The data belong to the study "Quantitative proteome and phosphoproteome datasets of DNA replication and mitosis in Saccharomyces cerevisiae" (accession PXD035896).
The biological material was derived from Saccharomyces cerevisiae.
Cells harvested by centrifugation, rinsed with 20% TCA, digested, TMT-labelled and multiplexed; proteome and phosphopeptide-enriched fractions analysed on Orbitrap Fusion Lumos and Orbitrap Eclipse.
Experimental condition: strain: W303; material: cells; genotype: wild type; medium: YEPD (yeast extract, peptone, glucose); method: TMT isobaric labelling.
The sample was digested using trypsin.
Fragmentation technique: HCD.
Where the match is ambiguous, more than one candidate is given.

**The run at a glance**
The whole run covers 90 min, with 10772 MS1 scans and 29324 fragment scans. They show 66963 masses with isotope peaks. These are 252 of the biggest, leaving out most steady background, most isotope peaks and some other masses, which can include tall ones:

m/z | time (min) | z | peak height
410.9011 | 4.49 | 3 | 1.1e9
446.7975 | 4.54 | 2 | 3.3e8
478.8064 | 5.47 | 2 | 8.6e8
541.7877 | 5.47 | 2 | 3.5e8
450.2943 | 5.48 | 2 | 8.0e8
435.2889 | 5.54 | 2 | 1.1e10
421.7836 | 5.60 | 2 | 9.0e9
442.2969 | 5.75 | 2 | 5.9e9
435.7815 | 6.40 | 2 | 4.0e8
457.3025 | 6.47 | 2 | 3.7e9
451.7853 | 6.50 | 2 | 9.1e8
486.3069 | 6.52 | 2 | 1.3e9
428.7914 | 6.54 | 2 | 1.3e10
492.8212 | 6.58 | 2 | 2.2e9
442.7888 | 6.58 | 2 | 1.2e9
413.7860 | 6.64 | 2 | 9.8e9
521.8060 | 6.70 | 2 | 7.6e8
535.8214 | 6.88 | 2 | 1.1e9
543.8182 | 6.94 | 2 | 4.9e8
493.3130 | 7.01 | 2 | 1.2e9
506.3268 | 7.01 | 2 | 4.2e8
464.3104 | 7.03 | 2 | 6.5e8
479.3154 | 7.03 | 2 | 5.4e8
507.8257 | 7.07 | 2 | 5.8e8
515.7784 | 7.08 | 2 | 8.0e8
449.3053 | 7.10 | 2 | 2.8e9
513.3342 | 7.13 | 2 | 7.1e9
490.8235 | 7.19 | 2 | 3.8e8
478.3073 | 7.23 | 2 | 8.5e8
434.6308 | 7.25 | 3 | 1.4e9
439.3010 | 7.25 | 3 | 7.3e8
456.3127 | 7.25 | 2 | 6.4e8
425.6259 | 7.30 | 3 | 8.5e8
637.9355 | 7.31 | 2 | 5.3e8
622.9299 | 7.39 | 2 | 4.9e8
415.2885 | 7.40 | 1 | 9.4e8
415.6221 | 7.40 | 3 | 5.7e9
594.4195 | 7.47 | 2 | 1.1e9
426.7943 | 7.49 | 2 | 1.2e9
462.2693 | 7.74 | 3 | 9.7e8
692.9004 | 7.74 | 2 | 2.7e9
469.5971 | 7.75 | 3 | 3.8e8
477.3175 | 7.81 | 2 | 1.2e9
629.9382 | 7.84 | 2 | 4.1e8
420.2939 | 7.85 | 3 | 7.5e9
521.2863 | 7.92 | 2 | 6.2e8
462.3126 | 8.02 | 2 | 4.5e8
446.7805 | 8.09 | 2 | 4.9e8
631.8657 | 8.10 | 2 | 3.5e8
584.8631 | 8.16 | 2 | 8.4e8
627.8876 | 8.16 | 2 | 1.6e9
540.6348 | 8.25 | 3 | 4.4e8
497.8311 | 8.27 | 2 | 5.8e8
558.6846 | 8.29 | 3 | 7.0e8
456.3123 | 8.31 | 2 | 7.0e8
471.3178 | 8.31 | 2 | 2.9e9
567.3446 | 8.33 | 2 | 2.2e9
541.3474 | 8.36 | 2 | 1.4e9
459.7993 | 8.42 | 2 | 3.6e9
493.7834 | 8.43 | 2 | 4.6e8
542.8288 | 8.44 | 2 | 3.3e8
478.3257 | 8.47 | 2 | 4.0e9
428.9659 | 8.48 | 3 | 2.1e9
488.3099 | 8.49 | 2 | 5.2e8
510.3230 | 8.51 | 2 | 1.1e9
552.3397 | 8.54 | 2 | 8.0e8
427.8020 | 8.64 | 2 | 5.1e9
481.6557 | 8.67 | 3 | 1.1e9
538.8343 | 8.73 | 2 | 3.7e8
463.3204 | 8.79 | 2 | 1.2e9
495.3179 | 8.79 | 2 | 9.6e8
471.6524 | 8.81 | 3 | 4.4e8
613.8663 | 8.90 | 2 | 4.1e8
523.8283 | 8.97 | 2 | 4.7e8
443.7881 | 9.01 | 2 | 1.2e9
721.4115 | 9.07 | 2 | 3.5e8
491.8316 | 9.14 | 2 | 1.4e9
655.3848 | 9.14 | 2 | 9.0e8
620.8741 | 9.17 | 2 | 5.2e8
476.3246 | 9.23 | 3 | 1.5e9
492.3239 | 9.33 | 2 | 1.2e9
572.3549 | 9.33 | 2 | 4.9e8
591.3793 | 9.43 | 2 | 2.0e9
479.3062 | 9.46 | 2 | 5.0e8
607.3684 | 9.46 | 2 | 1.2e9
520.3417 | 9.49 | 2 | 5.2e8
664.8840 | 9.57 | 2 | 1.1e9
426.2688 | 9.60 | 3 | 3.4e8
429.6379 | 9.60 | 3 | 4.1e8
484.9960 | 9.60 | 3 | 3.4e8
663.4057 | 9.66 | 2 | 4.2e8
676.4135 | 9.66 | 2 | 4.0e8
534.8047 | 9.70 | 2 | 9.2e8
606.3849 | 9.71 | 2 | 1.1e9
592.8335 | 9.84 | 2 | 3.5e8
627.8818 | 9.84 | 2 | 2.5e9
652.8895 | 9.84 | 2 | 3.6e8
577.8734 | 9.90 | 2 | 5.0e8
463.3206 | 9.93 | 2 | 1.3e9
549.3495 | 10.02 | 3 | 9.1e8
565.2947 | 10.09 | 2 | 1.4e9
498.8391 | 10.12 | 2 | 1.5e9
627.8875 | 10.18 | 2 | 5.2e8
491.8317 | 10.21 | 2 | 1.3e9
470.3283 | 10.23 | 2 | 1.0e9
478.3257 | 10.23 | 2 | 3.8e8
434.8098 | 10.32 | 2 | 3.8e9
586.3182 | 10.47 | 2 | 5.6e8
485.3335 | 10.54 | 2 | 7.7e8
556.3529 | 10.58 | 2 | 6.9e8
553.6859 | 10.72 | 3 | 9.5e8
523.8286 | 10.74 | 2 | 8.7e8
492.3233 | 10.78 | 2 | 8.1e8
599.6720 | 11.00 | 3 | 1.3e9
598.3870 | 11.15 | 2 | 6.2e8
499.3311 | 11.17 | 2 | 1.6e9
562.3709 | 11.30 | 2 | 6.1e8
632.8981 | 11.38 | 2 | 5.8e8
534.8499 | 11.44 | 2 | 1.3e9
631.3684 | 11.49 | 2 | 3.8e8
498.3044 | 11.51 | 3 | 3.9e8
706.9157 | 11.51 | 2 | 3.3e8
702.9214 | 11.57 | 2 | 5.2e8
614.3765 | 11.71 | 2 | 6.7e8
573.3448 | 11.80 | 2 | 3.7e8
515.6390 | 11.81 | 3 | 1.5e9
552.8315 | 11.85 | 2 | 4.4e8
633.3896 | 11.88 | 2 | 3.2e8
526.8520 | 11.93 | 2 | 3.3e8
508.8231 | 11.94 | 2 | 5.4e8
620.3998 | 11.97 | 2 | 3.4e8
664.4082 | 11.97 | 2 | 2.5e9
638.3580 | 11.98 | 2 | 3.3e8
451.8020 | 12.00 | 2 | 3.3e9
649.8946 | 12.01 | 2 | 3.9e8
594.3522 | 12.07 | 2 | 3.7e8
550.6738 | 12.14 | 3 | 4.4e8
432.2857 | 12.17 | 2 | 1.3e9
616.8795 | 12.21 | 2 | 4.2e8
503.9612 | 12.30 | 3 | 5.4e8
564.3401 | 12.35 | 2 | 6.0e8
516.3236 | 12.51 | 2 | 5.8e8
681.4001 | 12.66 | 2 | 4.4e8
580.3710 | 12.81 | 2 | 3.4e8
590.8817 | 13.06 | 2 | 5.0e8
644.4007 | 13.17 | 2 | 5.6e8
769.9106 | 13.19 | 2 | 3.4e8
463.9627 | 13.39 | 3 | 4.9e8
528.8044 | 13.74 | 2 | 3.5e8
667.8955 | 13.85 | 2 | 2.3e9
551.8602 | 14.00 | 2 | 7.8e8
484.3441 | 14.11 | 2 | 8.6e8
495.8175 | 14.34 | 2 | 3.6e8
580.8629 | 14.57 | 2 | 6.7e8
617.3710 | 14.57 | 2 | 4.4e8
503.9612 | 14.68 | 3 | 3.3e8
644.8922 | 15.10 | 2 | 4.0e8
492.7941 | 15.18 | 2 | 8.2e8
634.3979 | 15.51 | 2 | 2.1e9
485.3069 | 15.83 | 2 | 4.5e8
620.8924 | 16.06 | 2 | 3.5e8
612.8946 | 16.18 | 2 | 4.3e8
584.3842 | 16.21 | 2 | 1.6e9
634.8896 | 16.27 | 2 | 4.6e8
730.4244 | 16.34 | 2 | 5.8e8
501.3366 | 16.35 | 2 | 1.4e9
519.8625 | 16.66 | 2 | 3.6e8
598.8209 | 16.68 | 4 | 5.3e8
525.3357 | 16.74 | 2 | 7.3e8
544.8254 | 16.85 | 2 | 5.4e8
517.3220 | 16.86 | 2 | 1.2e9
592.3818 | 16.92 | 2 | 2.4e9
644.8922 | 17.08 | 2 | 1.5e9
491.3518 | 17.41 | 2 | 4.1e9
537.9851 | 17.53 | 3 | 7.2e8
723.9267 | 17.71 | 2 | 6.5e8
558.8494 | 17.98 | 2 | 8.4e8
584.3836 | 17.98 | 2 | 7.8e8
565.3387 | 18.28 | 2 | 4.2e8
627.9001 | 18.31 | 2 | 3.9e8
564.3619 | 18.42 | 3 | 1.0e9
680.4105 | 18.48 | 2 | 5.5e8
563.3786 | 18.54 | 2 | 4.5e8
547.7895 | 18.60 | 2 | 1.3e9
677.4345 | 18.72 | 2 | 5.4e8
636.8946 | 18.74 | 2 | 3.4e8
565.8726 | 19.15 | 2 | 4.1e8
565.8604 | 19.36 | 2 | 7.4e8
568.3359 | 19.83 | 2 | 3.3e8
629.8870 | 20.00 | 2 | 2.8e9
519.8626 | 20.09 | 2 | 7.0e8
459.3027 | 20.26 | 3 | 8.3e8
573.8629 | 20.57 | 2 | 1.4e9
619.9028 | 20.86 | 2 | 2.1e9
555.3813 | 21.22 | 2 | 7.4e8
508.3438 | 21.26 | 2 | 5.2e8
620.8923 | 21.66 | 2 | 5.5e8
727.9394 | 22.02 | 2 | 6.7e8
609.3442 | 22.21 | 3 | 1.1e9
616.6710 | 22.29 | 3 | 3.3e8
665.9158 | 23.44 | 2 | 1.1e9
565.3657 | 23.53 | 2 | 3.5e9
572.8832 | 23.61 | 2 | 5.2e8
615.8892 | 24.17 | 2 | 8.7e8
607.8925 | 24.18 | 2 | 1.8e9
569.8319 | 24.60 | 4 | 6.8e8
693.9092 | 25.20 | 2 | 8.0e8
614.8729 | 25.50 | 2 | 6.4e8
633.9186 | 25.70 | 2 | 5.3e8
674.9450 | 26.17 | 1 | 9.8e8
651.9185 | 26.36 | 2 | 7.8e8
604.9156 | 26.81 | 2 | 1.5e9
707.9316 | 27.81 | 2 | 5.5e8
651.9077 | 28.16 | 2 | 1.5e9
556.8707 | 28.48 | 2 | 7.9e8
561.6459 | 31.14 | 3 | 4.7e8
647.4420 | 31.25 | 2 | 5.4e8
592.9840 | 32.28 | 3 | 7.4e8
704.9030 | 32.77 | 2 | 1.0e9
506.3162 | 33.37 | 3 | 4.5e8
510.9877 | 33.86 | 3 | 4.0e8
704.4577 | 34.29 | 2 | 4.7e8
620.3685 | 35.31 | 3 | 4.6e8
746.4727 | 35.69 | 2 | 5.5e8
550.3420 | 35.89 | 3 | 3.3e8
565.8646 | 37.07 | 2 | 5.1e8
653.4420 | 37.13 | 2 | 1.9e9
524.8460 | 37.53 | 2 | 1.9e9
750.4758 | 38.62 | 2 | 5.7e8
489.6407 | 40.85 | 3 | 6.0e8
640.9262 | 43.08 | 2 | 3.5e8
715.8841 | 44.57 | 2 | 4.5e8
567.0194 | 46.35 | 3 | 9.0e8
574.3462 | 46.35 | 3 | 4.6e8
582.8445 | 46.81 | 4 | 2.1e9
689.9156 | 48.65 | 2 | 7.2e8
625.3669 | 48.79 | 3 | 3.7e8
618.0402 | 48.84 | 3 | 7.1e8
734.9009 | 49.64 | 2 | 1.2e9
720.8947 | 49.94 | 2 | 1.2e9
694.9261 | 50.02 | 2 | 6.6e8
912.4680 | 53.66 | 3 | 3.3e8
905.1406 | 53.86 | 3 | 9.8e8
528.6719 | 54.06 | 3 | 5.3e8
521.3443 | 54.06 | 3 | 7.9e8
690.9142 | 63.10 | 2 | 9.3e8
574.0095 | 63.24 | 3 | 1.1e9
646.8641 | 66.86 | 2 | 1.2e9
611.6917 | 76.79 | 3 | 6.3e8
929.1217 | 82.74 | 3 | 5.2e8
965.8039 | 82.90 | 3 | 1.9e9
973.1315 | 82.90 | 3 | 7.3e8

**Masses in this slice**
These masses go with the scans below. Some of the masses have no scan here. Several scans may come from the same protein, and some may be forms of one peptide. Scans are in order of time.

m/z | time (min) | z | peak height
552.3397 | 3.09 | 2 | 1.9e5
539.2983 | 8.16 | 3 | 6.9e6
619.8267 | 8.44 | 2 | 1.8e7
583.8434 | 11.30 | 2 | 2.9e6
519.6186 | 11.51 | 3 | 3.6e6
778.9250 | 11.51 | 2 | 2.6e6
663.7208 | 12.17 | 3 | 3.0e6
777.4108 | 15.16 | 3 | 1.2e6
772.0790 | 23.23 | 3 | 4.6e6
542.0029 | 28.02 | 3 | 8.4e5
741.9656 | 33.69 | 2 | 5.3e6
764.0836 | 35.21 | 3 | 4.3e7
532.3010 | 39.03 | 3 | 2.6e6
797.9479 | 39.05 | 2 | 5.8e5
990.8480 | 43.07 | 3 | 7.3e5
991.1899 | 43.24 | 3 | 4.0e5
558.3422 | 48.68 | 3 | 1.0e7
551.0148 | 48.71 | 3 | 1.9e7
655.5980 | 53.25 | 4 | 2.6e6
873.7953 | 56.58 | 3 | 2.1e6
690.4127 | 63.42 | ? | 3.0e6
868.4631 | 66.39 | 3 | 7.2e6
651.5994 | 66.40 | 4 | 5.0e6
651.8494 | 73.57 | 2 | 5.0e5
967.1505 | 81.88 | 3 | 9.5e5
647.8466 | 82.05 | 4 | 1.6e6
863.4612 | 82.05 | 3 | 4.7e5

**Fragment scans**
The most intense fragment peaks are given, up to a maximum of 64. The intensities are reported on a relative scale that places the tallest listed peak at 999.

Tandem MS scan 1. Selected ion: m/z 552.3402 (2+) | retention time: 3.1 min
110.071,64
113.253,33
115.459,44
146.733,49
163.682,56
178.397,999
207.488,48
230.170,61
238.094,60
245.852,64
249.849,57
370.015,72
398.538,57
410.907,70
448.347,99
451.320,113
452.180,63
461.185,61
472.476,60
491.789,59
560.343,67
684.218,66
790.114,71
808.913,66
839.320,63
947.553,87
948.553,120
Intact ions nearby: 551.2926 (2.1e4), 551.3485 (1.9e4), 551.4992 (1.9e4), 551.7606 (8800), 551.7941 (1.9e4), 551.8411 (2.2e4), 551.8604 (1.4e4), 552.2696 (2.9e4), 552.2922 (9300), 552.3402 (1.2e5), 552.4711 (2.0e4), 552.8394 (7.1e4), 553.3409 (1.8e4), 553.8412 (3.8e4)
Ions assigned: no assignments
Plausible peptides: no confident match

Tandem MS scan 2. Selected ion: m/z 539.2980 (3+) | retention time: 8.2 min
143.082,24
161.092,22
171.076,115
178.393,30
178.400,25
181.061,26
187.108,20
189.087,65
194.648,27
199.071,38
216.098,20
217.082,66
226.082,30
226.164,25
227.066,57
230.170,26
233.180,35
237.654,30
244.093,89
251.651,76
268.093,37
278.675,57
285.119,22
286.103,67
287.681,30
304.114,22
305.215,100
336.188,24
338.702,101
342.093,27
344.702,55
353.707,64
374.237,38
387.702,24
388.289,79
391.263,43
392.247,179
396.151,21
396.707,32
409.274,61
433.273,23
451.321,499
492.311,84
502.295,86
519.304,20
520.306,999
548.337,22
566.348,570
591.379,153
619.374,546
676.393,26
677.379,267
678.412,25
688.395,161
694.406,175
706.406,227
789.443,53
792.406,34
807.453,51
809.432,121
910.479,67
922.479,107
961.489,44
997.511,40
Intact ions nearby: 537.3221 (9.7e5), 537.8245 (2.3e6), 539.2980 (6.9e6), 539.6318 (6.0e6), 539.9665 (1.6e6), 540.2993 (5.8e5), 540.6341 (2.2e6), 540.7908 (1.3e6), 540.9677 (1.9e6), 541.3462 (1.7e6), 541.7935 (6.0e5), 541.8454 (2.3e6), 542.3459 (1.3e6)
Ions assigned: y(1)+ (451.321); y(1)++ (226.164); y(2)+ (566.348); y(3)+ (694.406); y(4)+ (809.432); y(5)+ (910.479); y(6)+ (997.511); b(1)+ (392.247); b(2)+ (520.306); b(3)+ (619.374); b(4)+ (706.406); b(5)+ (807.453); b(6)+ (922.479); y(2)-H2O+ (548.337); y(3)-H2O+ (676.393); y(3)-NH3+ (677.379); y(3)-H2O++ (338.702); y(4)-NH3+ (792.406); y(4)-NH3++ (396.707); b(2)-H2O+ (502.295); b(4)-H2O+ (688.395); b(5)-H2O+ (789.443); a(2)+ (492.311); a(3)+ (591.379); a(4)+ (678.412); int. ST-CO (161.092); int. ST-H2O (171.076); int. VS (187.108); int. ST (189.087); int. TD-H2O (199.071); int. DQ-CO (216.098); int. TD (217.082); int. DQ (244.093); int. STD-H2O (286.103); int. STD (304.114); cleaved tag (305.215)
Plausible peptides: {"(tmtpro)-SQVSTDQDK(tmtpro)": 0.99}
From: Proteasome maturation factor UMP1 (UMP1, P38293)

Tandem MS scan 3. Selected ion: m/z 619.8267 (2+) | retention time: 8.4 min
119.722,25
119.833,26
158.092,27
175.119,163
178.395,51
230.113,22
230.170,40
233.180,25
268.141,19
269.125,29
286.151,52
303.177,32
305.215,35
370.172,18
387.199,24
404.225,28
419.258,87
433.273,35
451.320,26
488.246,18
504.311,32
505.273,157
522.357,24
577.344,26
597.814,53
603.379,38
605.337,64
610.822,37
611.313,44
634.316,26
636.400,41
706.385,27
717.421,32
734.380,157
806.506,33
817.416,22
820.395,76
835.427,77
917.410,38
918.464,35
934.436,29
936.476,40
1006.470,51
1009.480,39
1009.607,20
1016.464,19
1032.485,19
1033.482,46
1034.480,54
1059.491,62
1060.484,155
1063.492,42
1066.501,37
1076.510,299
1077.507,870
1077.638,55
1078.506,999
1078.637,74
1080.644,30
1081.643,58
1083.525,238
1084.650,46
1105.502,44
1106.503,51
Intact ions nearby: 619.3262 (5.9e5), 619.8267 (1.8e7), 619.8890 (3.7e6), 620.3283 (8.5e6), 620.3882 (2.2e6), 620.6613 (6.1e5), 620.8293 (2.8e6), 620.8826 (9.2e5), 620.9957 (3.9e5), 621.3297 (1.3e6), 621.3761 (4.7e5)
Ions assigned: y(1)+ (175.119); y(2)+ (303.177); y(3)+ (404.225); y(4)+ (505.273); y(5)+ (634.316); y(6)+ (820.395); b(1)+ (419.258); b(2)+ (605.337); b(3)+ (734.380); b(4)+ (835.427); b(5)+ (936.476); y(1)-NH3+ (158.092); y(2)-NH3+ (286.151); y(3)-NH3+ (387.199); y(4)-NH3+ (488.246); b(4)-H2O+ (817.416); b(5)-H2O+ (918.464); a(2)+ (577.344); a(3)+ (706.385); prec-H2O++ (610.822); prec-NH3++ (611.313); cleaved tag (305.215)
Plausible peptides: {"(tmtpro)-NWETTQR": 0.99}
From: Proteasome maturation factor UMP1 (UMP1, P38293)

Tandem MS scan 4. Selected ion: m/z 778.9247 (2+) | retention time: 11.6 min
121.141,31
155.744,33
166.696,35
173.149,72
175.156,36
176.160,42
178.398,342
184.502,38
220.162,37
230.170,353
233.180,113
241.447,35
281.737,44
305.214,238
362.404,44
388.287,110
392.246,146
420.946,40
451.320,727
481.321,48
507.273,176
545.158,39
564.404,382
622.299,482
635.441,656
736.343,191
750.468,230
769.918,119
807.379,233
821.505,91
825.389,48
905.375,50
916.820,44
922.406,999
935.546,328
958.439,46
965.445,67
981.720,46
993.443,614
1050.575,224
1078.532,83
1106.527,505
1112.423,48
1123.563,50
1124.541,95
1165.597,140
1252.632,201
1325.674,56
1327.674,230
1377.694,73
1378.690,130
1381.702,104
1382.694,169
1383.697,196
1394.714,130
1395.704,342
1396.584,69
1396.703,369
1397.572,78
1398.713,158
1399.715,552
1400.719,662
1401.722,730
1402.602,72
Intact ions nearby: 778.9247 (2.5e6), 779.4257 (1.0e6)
Ions assigned: y(1)+ (451.320); y(2)+ (564.404); y(3)+ (635.441); y(4)+ (750.468); y(5)+ (821.505); y(6)+ (935.546); y(7)+ (1050.575); y(8)+ (1165.597); b(1)+ (392.246); b(2)+ (507.273); b(3)+ (622.299); b(4)+ (736.343); b(5)+ (807.379); b(6)+ (922.406); b(7)+ (993.443); b(8)+ (1106.527); b(6)-NH3+ (905.375); a(7)+ (965.445); a(8)+ (1078.532); prec-H2O++ (769.918); cleaved tag (305.214)
Plausible peptides: {"(tmtpro)-SDDNADALK(tmtpro)": 0.99}
From: Adenylate kinase (ADK1, P07170)

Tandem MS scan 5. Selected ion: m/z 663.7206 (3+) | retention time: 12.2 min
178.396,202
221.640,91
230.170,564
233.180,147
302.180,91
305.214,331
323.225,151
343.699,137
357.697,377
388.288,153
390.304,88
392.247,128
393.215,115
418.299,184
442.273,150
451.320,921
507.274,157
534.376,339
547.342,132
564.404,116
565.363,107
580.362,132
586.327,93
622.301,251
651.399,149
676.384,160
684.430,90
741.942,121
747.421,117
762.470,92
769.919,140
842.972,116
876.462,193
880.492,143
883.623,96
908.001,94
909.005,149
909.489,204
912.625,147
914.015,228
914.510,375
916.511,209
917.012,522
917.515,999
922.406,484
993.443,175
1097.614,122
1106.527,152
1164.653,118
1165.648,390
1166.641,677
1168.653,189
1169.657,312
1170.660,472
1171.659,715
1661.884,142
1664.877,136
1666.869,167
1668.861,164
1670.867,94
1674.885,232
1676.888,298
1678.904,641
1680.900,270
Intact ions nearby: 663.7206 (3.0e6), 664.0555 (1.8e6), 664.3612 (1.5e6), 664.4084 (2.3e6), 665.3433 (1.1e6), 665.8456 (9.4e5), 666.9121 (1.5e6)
Against scan 4, this peptide measures about 432.31 Da heavier. The peaks in common include that scan's b(1)+, b(2)+, b(3)+, b(6)+, b(7)+, b(8)+ and y(1)+.
Ions assigned: y(1)+ (451.320); y(2)+ (883.623); y(4)++ (534.376); y(7)++ (684.430); y(8)++ (741.942); b(1)+ (392.247); b(2)+ (507.274); b(3)+ (622.301); b(6)+ (922.406); b(7)+ (993.443); b(8)+ (1106.527); b(9)++ (769.919); cleaved tag (305.214)
Plausible peptides: {"(tmtpro)-SDDNADALK(tmtpro)K(tmtpro)": 0.99}
From: Adenylate kinase (ADK1, P07170)

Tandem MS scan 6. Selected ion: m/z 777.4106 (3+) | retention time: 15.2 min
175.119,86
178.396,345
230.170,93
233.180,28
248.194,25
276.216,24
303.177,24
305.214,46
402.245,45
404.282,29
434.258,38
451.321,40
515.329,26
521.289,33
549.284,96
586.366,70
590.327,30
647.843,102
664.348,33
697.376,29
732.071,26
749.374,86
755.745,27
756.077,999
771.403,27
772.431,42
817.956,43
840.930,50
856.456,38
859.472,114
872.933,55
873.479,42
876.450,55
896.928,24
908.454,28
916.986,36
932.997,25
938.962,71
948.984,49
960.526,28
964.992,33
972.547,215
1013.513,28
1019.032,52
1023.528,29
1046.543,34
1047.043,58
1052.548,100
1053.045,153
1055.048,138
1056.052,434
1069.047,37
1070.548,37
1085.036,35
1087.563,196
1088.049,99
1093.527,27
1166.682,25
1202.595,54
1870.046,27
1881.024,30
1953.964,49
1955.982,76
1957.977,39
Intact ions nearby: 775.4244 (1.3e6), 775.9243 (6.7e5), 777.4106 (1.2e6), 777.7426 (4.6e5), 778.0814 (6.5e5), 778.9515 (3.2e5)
Ions assigned: y(1)+ (175.119); y(2)+ (303.177); y(3)+ (402.245); y(4)+ (515.329); y(5)+ (586.366); y(7)+ (772.431); y(8)+ (873.479); y(9)+ (972.547); y(11)+ (1202.595); y(12)++ (817.956); y(14)++ (948.984); b(1)+ (434.258); b(2)+ (549.284); b(10)++ (872.933); b(11)++ (908.454); b(12)++ (964.992); y(8)-NH3+ (856.456); y(10)-NH3+ (1070.548); y(14)-CH4SO++ (916.986); a(2)+ (521.289); prec-CH4SO+++ (756.077); prec-H2O+++ (771.403); cleaved tag (305.214)
Plausible peptides: {"(tmtpro)-EDM(ox)K(tmtpro)DDVTGEALVQR": 0.99}
From: Adenylate kinase (ADK1, P07170)

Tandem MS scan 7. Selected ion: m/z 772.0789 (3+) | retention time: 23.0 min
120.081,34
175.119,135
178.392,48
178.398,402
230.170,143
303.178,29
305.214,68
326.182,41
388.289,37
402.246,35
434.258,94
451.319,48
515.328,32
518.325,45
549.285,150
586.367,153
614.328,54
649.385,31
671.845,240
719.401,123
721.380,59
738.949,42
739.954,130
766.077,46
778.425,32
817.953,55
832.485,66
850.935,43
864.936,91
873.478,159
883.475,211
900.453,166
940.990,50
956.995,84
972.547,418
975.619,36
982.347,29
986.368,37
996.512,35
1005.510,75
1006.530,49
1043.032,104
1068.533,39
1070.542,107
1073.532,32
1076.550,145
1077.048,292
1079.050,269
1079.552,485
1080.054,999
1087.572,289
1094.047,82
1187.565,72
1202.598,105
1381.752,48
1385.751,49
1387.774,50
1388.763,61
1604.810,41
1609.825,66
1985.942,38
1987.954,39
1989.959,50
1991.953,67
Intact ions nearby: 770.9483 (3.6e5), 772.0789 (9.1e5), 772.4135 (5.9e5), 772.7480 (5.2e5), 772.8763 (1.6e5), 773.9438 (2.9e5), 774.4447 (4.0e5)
Against scan 6, the neutral mass is about 16.00 Da lighter. Recurring here: scan 6's y(2)+, y(3)+, y(4)+, y(5)+, y(8)+, y(9)+, y(11)+ and y(12)++. Moved by the same mass, divided by the ion's charge: that scan's b(10)++ to 864.936, b(11)++ to 900.453, b(12)++ to 956.995, y(14)++ to 940.990.
Ions assigned: y(1)+ (175.119); y(2)+ (303.178); y(3)+ (402.246); y(4)+ (515.328); y(5)+ (586.367); y(8)+ (873.478); y(9)+ (972.547); y(10)+ (1087.572); y(11)+ (1202.598); y(12)++ (817.953); y(13)++ (883.475); y(14)++ (940.990); b(1)+ (434.258); b(2)+ (549.285); b(5)++ (614.328); b(6)++ (671.845); b(7)++ (721.380); b(10)++ (864.936); b(11)++ (900.453); b(12)++ (956.995); b(13)++ (1006.530); prec-H2O+++ (766.077); cleaved tag (305.214)
Plausible peptides: {"(tmtpro)-EDMK(tmtpro)DDVTGEALVQR": 0.99}
From: Adenylate kinase (ADK1, P07170)

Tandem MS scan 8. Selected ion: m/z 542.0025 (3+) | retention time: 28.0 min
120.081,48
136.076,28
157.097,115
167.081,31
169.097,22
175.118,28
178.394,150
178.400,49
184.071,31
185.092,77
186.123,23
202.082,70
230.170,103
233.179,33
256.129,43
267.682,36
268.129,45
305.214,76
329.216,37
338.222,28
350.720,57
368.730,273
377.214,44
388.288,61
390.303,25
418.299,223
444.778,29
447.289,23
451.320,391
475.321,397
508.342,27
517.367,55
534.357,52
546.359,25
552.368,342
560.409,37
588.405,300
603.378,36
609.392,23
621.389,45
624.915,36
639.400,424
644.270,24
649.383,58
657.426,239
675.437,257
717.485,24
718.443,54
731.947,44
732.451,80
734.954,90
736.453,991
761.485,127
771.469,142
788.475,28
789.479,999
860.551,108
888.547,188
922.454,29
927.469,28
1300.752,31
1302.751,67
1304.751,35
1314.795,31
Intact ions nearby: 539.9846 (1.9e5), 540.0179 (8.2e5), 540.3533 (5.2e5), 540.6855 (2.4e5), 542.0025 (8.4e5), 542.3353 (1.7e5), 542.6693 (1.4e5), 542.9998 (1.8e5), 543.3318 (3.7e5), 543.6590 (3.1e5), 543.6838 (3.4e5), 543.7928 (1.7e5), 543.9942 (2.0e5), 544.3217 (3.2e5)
Ions assigned: y(1)+ (451.320); y(2)+ (552.368); y(3)+ (639.400); y(4)+ (736.453); y(4)++ (368.730); b(1)+ (418.299); b(2)+ (475.321); b(3)+ (588.405); b(4)+ (675.437); b(5)+ (789.479); b(6)+ (888.547); y(2)-H2O+ (534.357); y(2)-H2O++ (267.682); y(3)-H2O+ (621.389); y(4)-H2O+ (718.443); b(4)-H2O+ (657.426); b(5)-H2O+ (771.469); a(1)+ (390.303); a(3)+ (560.409); a(5)+ (761.485); a(6)+ (860.551); int. PS-CO (157.097); int. PS-H2O (167.081); int. SN-H2O (184.071); int. PS (185.092); int. SN (202.082); cleaved tag (305.214)
Plausible peptides: {"(tmtpro)-LGLSNVPSTK(tmtpro)": 0.99}
From: Protein STB1 (STB1, P42845)

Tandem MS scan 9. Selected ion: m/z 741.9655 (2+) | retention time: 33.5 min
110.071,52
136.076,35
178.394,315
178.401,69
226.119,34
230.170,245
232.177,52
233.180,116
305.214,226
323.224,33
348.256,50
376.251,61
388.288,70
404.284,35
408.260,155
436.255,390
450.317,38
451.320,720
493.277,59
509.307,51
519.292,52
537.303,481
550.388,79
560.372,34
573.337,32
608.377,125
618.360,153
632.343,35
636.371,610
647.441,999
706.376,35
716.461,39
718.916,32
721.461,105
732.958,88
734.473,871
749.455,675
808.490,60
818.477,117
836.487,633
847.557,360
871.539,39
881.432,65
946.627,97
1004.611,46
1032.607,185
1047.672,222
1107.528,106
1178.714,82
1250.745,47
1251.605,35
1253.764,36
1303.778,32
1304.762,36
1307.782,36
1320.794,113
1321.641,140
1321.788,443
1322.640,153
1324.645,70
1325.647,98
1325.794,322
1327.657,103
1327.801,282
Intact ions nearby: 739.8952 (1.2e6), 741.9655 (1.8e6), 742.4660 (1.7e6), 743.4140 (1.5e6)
Ions assigned: y(1)+ (451.320); y(2)+ (550.388); y(3)+ (647.441); y(4)+ (734.473); y(5)+ (847.557); y(6)+ (946.627); y(7)+ (1047.672); b(1)+ (436.255); b(2)+ (537.303); b(3)+ (636.371); b(4)+ (749.455); b(5)+ (836.487); b(7)+ (1032.607); y(4)-H2O+ (716.461); b(2)-H2O+ (519.292); b(3)-H2O+ (618.360); b(5)-H2O+ (818.477); a(1)+ (408.260); a(2)+ (509.307); a(3)+ (608.377); a(4)+ (721.461); a(5)+ (808.490); a(7)+ (1004.611); prec-H2O++ (732.958); cleaved tag (305.214)
Plausible peptides: {"(tmtpro)-MTVISPVK(tmtpro)": 0.99}
From: Protein STB1 (STB1, P42845)

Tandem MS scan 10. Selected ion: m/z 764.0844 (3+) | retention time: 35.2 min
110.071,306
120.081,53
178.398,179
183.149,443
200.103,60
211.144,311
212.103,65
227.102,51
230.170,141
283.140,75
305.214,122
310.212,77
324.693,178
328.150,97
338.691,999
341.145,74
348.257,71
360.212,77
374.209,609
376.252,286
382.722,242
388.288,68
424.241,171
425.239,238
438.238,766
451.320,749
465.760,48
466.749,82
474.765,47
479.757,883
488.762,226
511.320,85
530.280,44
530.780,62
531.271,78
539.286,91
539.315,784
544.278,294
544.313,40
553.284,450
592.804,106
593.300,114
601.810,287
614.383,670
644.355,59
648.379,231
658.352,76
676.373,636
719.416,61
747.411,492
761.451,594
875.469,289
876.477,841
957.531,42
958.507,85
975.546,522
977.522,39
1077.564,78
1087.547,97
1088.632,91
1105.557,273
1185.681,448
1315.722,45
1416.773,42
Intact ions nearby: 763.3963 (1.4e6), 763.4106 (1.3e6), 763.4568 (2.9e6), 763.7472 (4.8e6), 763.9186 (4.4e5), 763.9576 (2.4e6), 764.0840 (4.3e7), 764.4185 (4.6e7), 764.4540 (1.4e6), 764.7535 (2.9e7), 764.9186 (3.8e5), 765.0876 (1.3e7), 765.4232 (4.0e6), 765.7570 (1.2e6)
Ions assigned: y(1)+ (451.320); y(2)+ (614.383); y(3)+ (761.451); y(4)+ (876.477); y(5)+ (975.546); y(6)+ (1088.632); y(7)+ (1185.681); b(1)+ (376.252); b(2)+ (539.315); b(3)+ (676.373); b(3)++ (338.691); b(4)+ (747.411); b(4)++ (374.209); b(5)+ (875.469); b(5)++ (438.238); b(6)++ (488.762); b(7)+ (1105.557); b(7)++ (553.284); b(8)++ (601.810); b(9)++ (658.352); y(5)-H2O+ (957.531); b(6)-H2O+ (958.507); b(6)-H2O++ (479.757); b(7)-H2O+ (1087.547); b(7)-H2O++ (544.278); b(8)-H2O++ (592.804); b(8)-NH3++ (593.300); a(1)+ (348.257); a(2)+ (511.320); a(3)+ (648.379); a(4)+ (719.416); a(7)+ (1077.564); int. PI-CO (183.149); int. AQ (200.103); int. PI (211.144); int. EP (227.102); int. PIV (310.212); int. TEP (328.150); int. PIVD (425.239); imm H (110.071); imm F (120.081); cleaved tag (305.214)
Plausible peptides: {"(tmtpro)-AYHAQTEPIVDFYK(tmtpro)": 0.99}
From: Adenylate kinase (ADK1, P07170)

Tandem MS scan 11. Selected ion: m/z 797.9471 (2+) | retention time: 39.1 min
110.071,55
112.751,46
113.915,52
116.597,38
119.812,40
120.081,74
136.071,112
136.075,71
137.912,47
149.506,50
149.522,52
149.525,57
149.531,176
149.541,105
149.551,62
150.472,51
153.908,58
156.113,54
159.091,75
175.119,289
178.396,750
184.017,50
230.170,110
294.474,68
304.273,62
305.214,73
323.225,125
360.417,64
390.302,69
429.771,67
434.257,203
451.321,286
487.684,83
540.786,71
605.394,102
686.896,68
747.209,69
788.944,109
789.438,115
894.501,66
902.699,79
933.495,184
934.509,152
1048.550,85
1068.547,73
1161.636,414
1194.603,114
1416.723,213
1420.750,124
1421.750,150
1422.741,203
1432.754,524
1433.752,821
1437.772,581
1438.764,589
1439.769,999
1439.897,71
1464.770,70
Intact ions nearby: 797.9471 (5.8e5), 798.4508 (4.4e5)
Ions assigned: y(1)+ (175.119); y(8)+ (934.509); y(9)+ (1048.550); y(10)+ (1161.636); b(1)+ (434.257); b(6)+ (933.495); b(8)+ (1194.603); prec-H2O++ (788.944); prec-NH3++ (789.438); imm F (120.081); cleaved tag (305.214)
Plausible peptides: {"(tmtpro)-ELNGTNFNLLR": 0.90}
From: Protein STB1 (STB1, P42845)

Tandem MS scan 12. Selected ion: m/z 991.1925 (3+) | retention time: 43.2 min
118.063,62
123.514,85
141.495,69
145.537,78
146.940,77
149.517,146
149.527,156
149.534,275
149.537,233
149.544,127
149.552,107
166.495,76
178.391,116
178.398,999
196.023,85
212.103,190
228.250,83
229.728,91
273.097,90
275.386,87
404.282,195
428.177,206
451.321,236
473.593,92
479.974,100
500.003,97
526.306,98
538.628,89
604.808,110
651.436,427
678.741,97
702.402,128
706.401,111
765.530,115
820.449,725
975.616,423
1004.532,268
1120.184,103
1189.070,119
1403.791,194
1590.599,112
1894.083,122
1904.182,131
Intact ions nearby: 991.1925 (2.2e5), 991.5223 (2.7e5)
Ions assigned: y(1)+ (451.321); y(3)+ (651.436); y(6)+ (975.616); b(1)+ (404.282); b(4)+ (706.401); b(5)+ (820.449); b(7)+ (1004.532); int. PNTD (428.177)
Plausible peptides: {"(tmtpro)-VSQSNPSFGQTMPNTDPNISLK(tmtpro) at M+1": 0.85}
From: Nucleoporin NUP42 (NUP42, P49686)

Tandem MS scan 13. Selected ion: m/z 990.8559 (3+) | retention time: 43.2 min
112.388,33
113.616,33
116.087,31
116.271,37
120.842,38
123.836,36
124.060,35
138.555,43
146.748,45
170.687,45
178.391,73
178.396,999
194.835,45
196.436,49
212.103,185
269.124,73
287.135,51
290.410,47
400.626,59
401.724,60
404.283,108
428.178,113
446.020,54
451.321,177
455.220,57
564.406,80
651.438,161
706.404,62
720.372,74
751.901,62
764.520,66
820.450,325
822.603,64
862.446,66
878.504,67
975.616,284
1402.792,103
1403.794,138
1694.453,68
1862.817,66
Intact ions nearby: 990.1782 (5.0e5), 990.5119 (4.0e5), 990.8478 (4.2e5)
Ions assigned: y(1)+ (451.321); y(2)+ (564.406); y(3)+ (651.438); y(4)+ (764.520); y(6)+ (975.616); y(10)+ (1402.792); b(1)+ (404.283); b(4)+ (706.404); b(5)+ (820.450); int. GQT-H2O (269.124); int. GQT (287.135); int. PNTD (428.178); y(10)+ 13C (1403.794)
Plausible peptides: {"(tmtpro)-VSQSNPSFGQTMPNTDPNISLK(tmtpro)": 0.90}
From: Nucleoporin NUP42 (NUP42, P49686)

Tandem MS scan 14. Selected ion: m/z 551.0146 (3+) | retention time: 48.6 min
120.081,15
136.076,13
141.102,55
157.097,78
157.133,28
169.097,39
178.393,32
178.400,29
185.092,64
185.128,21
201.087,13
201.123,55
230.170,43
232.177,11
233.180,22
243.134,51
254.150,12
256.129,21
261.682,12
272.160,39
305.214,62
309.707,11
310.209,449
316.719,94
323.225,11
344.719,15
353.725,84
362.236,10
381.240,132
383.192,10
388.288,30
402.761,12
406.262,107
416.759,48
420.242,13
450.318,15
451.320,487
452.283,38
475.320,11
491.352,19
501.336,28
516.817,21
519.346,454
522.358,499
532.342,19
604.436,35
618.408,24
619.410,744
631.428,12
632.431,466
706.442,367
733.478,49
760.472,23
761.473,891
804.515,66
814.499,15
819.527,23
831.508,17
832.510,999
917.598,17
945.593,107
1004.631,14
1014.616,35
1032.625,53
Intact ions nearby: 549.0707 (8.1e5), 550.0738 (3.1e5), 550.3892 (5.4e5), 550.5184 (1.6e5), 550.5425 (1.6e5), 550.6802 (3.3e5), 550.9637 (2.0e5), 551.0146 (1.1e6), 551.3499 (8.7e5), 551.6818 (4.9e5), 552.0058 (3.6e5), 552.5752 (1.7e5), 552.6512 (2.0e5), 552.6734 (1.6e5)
Ions assigned: y(1)+ (451.320); y(2)+ (522.358); y(2)++ (261.682); y(3)+ (619.410); y(3)++ (310.209); y(4)+ (706.442); y(4)++ (353.725); y(5)+ (819.527); b(1)+ (406.262); b(2)+ (519.346); b(3)+ (632.431); b(4)+ (761.473); b(5)+ (832.510); b(6)+ (945.593); b(7)+ (1032.625); y(4)-H2O++ (344.719); b(2)-H2O+ (501.336); b(5)-H2O+ (814.499); b(7)-H2O+ (1014.616); a(2)+ (491.352); a(3)+ (604.436); a(4)+ (733.478); a(5)+ (804.515); a(6)+ (917.598); a(7)+ (1004.631); int. PA-CO (141.102); int. SP-CO (157.097); int. AI-CO (157.133); int. PA (169.097); int. SP (185.092); int. AI (185.128); int. EA (201.087); int. IS (201.123); int. LE (243.134); int. AIS-H2O (254.150); int. SPA (256.129); int. AIS (272.160); cleaved tag (305.214)
Plausible peptides: {"(tmtpro)-TLLEAISPAK(tmtpro)": 0.99}
From: Protein STB1 (STB1, P42845)

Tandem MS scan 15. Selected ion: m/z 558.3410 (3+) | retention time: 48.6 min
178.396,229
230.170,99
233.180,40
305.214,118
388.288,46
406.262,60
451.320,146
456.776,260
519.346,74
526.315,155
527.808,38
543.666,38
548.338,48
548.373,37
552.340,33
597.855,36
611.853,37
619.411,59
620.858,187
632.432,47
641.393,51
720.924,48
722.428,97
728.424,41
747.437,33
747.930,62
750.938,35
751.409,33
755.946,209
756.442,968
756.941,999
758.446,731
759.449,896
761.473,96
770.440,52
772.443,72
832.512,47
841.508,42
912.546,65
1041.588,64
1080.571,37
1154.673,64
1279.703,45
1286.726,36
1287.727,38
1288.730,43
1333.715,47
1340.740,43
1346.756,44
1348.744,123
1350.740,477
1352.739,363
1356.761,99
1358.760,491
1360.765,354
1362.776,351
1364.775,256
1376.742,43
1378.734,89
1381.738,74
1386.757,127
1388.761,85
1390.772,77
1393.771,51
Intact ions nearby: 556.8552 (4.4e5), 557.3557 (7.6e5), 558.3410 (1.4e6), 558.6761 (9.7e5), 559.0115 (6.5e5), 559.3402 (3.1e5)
Ions assigned: no assignments
Plausible peptides: no confident match

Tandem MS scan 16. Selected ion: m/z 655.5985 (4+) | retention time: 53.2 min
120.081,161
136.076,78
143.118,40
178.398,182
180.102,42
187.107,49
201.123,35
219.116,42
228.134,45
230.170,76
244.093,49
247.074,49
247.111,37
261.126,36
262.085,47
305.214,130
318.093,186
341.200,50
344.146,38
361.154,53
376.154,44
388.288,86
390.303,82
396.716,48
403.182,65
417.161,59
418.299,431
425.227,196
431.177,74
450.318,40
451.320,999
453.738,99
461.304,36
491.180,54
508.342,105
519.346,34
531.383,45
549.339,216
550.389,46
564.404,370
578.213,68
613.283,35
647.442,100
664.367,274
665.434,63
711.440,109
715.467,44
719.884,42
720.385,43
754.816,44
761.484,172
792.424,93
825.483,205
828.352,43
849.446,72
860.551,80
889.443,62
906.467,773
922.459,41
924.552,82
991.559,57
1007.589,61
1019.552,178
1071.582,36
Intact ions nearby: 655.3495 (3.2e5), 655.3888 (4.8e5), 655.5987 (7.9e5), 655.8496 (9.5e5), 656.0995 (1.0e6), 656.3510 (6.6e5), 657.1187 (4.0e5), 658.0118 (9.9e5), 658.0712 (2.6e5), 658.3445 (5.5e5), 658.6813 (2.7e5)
Ions assigned: y(1)+ (451.320); y(2)+ (564.404); y(3)+ (711.440); y(4)+ (825.483); y(5)+ (924.552); y(6)+ (1071.582); b(1)+ (418.299); b(2)+ (549.339); b(3)+ (664.367); b(4)+ (792.424); b(5)+ (849.446); b(6)+ (906.467); b(7)+ (1019.552); y(3)-CH4SO+ (647.442); y(4)-CH4SO+ (761.484); y(5)-CH4SO+ (860.551); y(6)-CH4SO+ (1007.589); b(6)-NH3+ (889.443); a(1)+ (390.303); a(7)+ (991.559); int. VS (187.107); int. M(ox)V-CO (219.116); int. GGL (228.134); int. DQ (244.093); int. MD (247.074); int. M(ox)V (247.111); int. IM(ox) (261.126); int. NM(ox) (262.085); int. SDD (318.093); int. DDI (344.146); int. M(ox)VN (361.154); int. DIM(ox) (376.154); int. VSDD (417.161); int. SDDI (431.177); int. DDIM(ox) (491.180); cleaved tag (305.214)
Plausible peptides: {"(tmtpro)-IMDQGGLVSDDIM(ox)VNM(ox)IK(tmtpro)": 0.99}
From: Adenylate kinase (ADK1, P07170)

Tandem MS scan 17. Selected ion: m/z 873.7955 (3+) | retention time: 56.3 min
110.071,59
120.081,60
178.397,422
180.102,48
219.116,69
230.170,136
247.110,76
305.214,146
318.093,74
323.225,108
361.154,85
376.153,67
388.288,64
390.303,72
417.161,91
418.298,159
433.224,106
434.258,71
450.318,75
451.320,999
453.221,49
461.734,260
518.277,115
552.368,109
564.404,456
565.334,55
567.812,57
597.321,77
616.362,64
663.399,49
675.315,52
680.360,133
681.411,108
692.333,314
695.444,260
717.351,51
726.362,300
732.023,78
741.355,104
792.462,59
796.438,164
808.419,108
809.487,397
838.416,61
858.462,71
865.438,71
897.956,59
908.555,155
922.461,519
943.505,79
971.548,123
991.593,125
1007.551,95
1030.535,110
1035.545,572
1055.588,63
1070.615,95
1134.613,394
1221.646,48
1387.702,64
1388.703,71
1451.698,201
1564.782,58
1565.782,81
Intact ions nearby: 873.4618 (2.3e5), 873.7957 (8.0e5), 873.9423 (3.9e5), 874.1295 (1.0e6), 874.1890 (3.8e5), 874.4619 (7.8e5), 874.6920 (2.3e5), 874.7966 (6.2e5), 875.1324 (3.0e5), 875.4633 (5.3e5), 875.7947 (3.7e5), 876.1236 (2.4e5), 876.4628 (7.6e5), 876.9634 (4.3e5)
The same neutral mass as scan 16, in a different charge state, but 3 min later. A modification may sit on another residue here, which would move the fragments between the two sites. Shared peaks include that scan's b(1)+, y(1)+ and y(2)+.
Ions assigned: y(1)+ (451.320); y(2)+ (564.404); y(3)+ (695.444); y(4)+ (809.487); y(5)+ (908.555); y(6)+ (1055.588); b(1)+ (418.298); b(2)+ (565.334); b(3)+ (680.360); b(4)+ (808.419); b(5)+ (865.438); b(6)+ (922.461); b(7)+ (1035.545); b(8)+ (1134.613); b(9)+ (1221.646); b(11)+ (1451.698); b(12)+ (1564.782); y(4)-NH3+ (792.462); y(6)-CH4SO+ (991.593); b(3)-CH4SO+ (616.362); b(6)-CH4SO+ (858.462); b(7)-CH4SO+ (971.548); b(8)-CH4SO+ (1070.615); b(11)-CH4SO+ (1387.702); a(1)+ (390.303); a(7)+ (1007.551); int. M(ox)V-CO (219.116); int. M(ox)V (247.110); int. SDD (318.093); int. M(ox)VN (361.154); int. DIM(ox) (376.153); int. VSDD (417.161); cleaved tag (305.214); b(11)-CH4SO+ 13C (1388.703); b(12)+ 13C (1565.782)
Plausible peptides: {"(tmtpro)-IM(ox)DQGGLVSDDIM(ox)VNMIK(tmtpro)": 0.99}
From: Adenylate kinase (ADK1, P07170)

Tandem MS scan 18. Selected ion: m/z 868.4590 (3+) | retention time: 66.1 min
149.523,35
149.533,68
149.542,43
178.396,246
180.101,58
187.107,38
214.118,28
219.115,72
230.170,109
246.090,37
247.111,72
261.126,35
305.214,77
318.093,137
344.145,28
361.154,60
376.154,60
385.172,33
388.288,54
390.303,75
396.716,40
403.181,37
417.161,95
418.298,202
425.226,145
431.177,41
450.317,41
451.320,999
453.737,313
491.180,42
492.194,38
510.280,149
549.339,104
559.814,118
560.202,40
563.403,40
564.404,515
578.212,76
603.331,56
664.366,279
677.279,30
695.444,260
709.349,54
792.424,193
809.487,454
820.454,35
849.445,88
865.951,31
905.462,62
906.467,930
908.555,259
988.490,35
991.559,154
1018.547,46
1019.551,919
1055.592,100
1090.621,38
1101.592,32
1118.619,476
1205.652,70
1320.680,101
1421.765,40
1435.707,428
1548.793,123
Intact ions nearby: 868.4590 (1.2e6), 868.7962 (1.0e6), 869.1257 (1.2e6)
Against scan 17, the neutral mass is about 16.01 Da lighter. Shared peaks include scan 17's b(1)+, y(1)+, y(2)+, y(3)+, y(4)+, y(5)+ and y(6)+. Moved by the same mass: scan 17's b(3)+ to 664.366, b(4)+ to 792.424, b(5)+ to 849.445, b(6)+ to 906.467, b(7)+ to 1019.551.
Ions assigned: y(1)+ (451.320); y(2)+ (564.404); y(3)+ (695.444); y(4)+ (809.487); y(5)+ (908.555); y(6)+ (1055.592); b(1)+ (418.298); b(2)+ (549.339); b(3)+ (664.366); b(4)+ (792.424); b(5)+ (849.445); b(6)+ (906.467); b(7)+ (1019.551); b(8)+ (1118.619); b(9)+ (1205.652); b(10)+ (1320.680); b(11)+ (1435.707); b(12)+ (1548.793); y(10)-CH4SO+ (1421.765); b(8)-NH3+ (1101.592); a(1)+ (390.303); a(7)+ (991.559); a(8)+ (1090.621); int. VS (187.107); int. VN (214.118); int. M(ox)V-CO (219.115); int. NM (246.090); int. M(ox)V (247.111); int. IM(ox) (261.126); int. SDD (318.093); int. DDI (344.145); int. M(ox)VN (361.154); int. DIM(ox) (376.154); int. VSDD (417.161); int. SDDI (431.177); int. DDIM(ox) (491.180); int. M(ox)VNM (492.194); cleaved tag (305.214)
Plausible peptides: {"(tmtpro)-IMDQGGLVSDDIM(ox)VNMIK(tmtpro)": 0.90}
From: Adenylate kinase (ADK1, P07170)

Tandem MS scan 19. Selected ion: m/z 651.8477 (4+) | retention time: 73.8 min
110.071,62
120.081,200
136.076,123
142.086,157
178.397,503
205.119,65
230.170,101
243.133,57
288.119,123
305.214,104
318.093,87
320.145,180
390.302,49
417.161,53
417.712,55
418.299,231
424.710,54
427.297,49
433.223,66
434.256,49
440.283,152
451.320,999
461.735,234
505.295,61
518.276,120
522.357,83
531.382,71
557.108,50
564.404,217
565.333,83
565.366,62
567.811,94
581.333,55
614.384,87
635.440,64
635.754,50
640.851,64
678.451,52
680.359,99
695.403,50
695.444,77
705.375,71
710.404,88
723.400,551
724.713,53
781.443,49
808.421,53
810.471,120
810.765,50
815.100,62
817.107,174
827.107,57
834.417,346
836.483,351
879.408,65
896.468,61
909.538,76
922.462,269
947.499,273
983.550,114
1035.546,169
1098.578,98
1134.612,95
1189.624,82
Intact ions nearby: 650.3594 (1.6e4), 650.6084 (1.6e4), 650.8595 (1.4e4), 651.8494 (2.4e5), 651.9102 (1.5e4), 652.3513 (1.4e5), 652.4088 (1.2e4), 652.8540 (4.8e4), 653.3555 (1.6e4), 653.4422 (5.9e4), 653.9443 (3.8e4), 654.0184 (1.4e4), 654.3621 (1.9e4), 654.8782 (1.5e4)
Compared with scan 18, this peptide measures about 1.01 Da heavier. The peaks in common include that scan's b(1)+, y(1)+, y(2)+ and y(3)+.
Ions assigned: y(1)+ (451.320); y(2)+ (564.404); y(3)+ (695.444); y(4)+ (810.471); y(5)+ (909.538); b(1)+ (418.299); b(2)+ (565.333); b(3)+ (680.359); b(4)+ (808.421); b(6)+ (922.462); b(7)+ (1035.546); b(8)+ (1134.612); a(1)+ (390.302); int. SDD (318.093); int. VSDD (417.161); cleaved tag (305.214)
Plausible peptides: {"(tmtpro)-IM(ox)DQGGLVSDDIMVN(deam)MIK(tmtpro)": 0.90}
From: Adenylate kinase (ADK1, P07170)

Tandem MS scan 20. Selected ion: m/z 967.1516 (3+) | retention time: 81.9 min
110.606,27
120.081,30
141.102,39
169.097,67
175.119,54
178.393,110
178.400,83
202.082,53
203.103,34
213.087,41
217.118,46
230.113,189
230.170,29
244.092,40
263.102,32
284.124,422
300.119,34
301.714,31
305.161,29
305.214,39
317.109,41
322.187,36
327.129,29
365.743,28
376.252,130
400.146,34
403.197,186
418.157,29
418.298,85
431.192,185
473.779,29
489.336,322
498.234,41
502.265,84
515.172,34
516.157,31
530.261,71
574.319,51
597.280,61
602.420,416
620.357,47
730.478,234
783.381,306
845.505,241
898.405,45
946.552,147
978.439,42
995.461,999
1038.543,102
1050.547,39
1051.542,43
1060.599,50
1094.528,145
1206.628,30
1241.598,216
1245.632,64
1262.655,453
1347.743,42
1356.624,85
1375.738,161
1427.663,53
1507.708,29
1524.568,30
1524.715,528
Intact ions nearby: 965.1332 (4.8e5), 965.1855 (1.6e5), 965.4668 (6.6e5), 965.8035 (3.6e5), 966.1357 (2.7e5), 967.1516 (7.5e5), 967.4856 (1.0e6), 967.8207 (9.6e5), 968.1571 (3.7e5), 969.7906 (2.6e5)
Ions assigned: y(1)+ (175.119); y(2)+ (322.187); y(5)+ (597.280); y(7)+ (783.381); y(8)+ (898.405); y(9)+ (995.461); y(9)++ (498.234); y(10)+ (1094.528); y(11)+ (1241.598); y(12)+ (1356.624); y(13)+ (1427.663); y(14)+ (1524.715); b(1)+ (376.252); b(2)+ (489.336); b(3)+ (602.420); b(4)+ (730.478); b(5)+ (845.505); b(6)+ (946.552); b(7)+ (1060.599); b(9)+ (1262.655); b(10)+ (1375.738); y(2)-NH3+ (305.161); y(9)-NH3+ (978.439); b(9)-NH3+ (1245.632); a(10)+ (1347.743); int. PA-CO (141.102); int. PA (169.097); int. NS (202.082); int. PD (213.087); int. QD (244.092); int. DF (263.102); int. PAD (284.124); int. PDS (300.119); int. NSD (317.109); int. DTNS (418.157); int. PADF (431.192); int. PADFV (530.261); imm F (120.081); cleaved tag (305.214)
Plausible peptides: {"(tmtpro)-ALLQDTNSDIPADFVPDSVSGMFR": 0.99}
From: General transcription and DNA repair factor IIH helicase/translocase subunit XPB/SSL2 (SSL2, Q00578)

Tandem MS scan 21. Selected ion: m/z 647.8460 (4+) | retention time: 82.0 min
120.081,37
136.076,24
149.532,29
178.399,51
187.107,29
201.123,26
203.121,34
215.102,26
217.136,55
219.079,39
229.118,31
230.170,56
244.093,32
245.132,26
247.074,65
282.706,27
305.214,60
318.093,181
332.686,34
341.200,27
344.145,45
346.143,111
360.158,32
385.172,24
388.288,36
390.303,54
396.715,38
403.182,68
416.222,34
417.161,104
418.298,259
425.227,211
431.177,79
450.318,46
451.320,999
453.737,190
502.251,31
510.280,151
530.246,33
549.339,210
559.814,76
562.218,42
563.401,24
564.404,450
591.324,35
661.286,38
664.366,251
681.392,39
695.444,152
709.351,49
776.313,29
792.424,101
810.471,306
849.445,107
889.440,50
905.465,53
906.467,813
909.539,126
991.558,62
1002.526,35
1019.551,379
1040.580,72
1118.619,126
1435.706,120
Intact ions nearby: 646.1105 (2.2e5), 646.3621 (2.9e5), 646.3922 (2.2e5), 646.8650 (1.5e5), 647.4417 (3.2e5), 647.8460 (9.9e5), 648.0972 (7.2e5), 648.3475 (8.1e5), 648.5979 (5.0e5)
Compared with scan 19, this peptide measures about 16.01 Da lighter. The peaks in common include scan 19's b(1)+, y(1)+, y(2)+, y(3)+, y(4)+ and y(5)+. Shifted by that mass: that scan's b(2)+ to 549.339, b(3)+ to 664.366, b(4)+ to 792.424, b(6)+ to 906.467, b(7)+ to 1019.551.
Ions assigned: y(1)+ (451.320); y(2)+ (564.404); y(2)++ (282.706); y(3)+ (695.444); y(4)+ (810.471); y(5)+ (909.539); y(6)+ (1040.580); b(1)+ (418.298); b(2)+ (549.339); b(3)+ (664.366); b(4)+ (792.424); b(5)+ (849.445); b(6)+ (906.467); b(7)+ (1019.551); b(8)+ (1118.619); b(11)+ (1435.706); b(6)-NH3+ (889.440); b(7)-NH3+ (1002.526); a(1)+ (390.303); a(7)+ (991.558); int. VS (187.107); int. DI-CO (201.123); int. VN(deam) (215.102); int. IM-CO (217.136); int. MD-CO (219.079); int. DI (229.118); int. DQ (244.093); int. IM (245.132); int. MD (247.074); int. SDD (318.093); int. DDI (344.145); int. MVN(deam) (346.143); int. DIM (360.158); int. VSDD (417.161); int. SDDI (431.177); cleaved tag (305.214)
Plausible peptides: {"(tmtpro)-IMDQGGLVSDDIMVN(deam)MIK(tmtpro)": 0.99}
From: Adenylate kinase (ADK1, P07170)

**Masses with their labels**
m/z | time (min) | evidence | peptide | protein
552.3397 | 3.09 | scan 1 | unassigned | -
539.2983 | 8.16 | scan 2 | (tmtpro)-SQVSTDQDK(tmtpro) | UMP1
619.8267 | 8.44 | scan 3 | (tmtpro)-NWETTQR | UMP1
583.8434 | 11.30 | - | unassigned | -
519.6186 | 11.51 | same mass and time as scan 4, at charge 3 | (tmtpro)-SDDNADALK(tmtpro) | ADK1
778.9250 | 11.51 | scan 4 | (tmtpro)-SDDNADALK(tmtpro) | ADK1
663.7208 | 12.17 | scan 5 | (tmtpro)-SDDNADALK(tmtpro)K(tmtpro) | ADK1
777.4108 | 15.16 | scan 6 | (tmtpro)-EDM(ox)K(tmtpro)DDVTGEALVQR | ADK1
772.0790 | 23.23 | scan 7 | (tmtpro)-EDMK(tmtpro)DDVTGEALVQR | ADK1
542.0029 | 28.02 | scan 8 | (tmtpro)-LGLSNVPSTK(tmtpro) | STB1
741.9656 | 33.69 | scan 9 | (tmtpro)-MTVISPVK(tmtpro) | STB1
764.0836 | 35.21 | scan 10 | (tmtpro)-AYHAQTEPIVDFYK(tmtpro) | ADK1
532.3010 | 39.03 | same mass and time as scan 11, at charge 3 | (tmtpro)-ELNGTNFNLLR | STB1
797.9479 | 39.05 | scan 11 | (tmtpro)-ELNGTNFNLLR | STB1
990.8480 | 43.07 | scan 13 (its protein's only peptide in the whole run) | (tmtpro)-VSQSNPSFGQTMPNTDPNISLK(tmtpro) | NUP42 (rests on one peptide)
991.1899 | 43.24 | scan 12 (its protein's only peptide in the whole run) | (tmtpro)-VSQSNPSFGQTMPNTDPNISLK(tmtpro) at M+1 | NUP42 (rests on one peptide)
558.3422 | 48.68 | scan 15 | unassigned | -
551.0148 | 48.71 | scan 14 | (tmtpro)-TLLEAISPAK(tmtpro) | STB1
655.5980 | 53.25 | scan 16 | (tmtpro)-IMDQGGLVSDDIM(ox)VNM(ox)IK(tmtpro) | ADK1
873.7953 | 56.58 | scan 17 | (tmtpro)-IM(ox)DQGGLVSDDIM(ox)VNMIK(tmtpro) | ADK1
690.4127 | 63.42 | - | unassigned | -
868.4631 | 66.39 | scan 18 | (tmtpro)-IMDQGGLVSDDIM(ox)VNMIK(tmtpro) | ADK1
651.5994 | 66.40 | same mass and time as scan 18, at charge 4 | (tmtpro)-IMDQGGLVSDDIM(ox)VNMIK(tmtpro) | ADK1
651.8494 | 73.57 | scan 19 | (tmtpro)-IM(ox)DQGGLVSDDIMVN(deam)MIK(tmtpro) | ADK1
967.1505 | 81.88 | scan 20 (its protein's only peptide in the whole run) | (tmtpro)-ALLQDTNSDIPADFVPDSVSGMFR | SSL2 (rests on one peptide)
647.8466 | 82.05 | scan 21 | (tmtpro)-IMDQGGLVSDDIMVN(deam)MIK(tmtpro) | ADK1
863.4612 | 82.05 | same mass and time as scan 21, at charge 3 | (tmtpro)-IMDQGGLVSDDIMVN(deam)MIK(tmtpro) | ADK1

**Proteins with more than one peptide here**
- Scans 2 and 3: 2 peptides of Proteasome maturation factor UMP1 (UMP1, P38293). These scans cover residues 11-19 and 59-65 of its 148 residues.
- Scans 4, 5, 6, 7, 10, 16, 17, 18, 19 and 21: 5 peptides of Adenylate kinase (ADK1, P07170). These scans cover residues 58-75, 153-177 and 181-194 of its 222 residues.
- Scans 8, 9, 11 and 14: 4 peptides of Protein STB1 (STB1, P42845). These scans cover residues 33-42, 66-75, 85-92 and 316-326 of its 420 residues.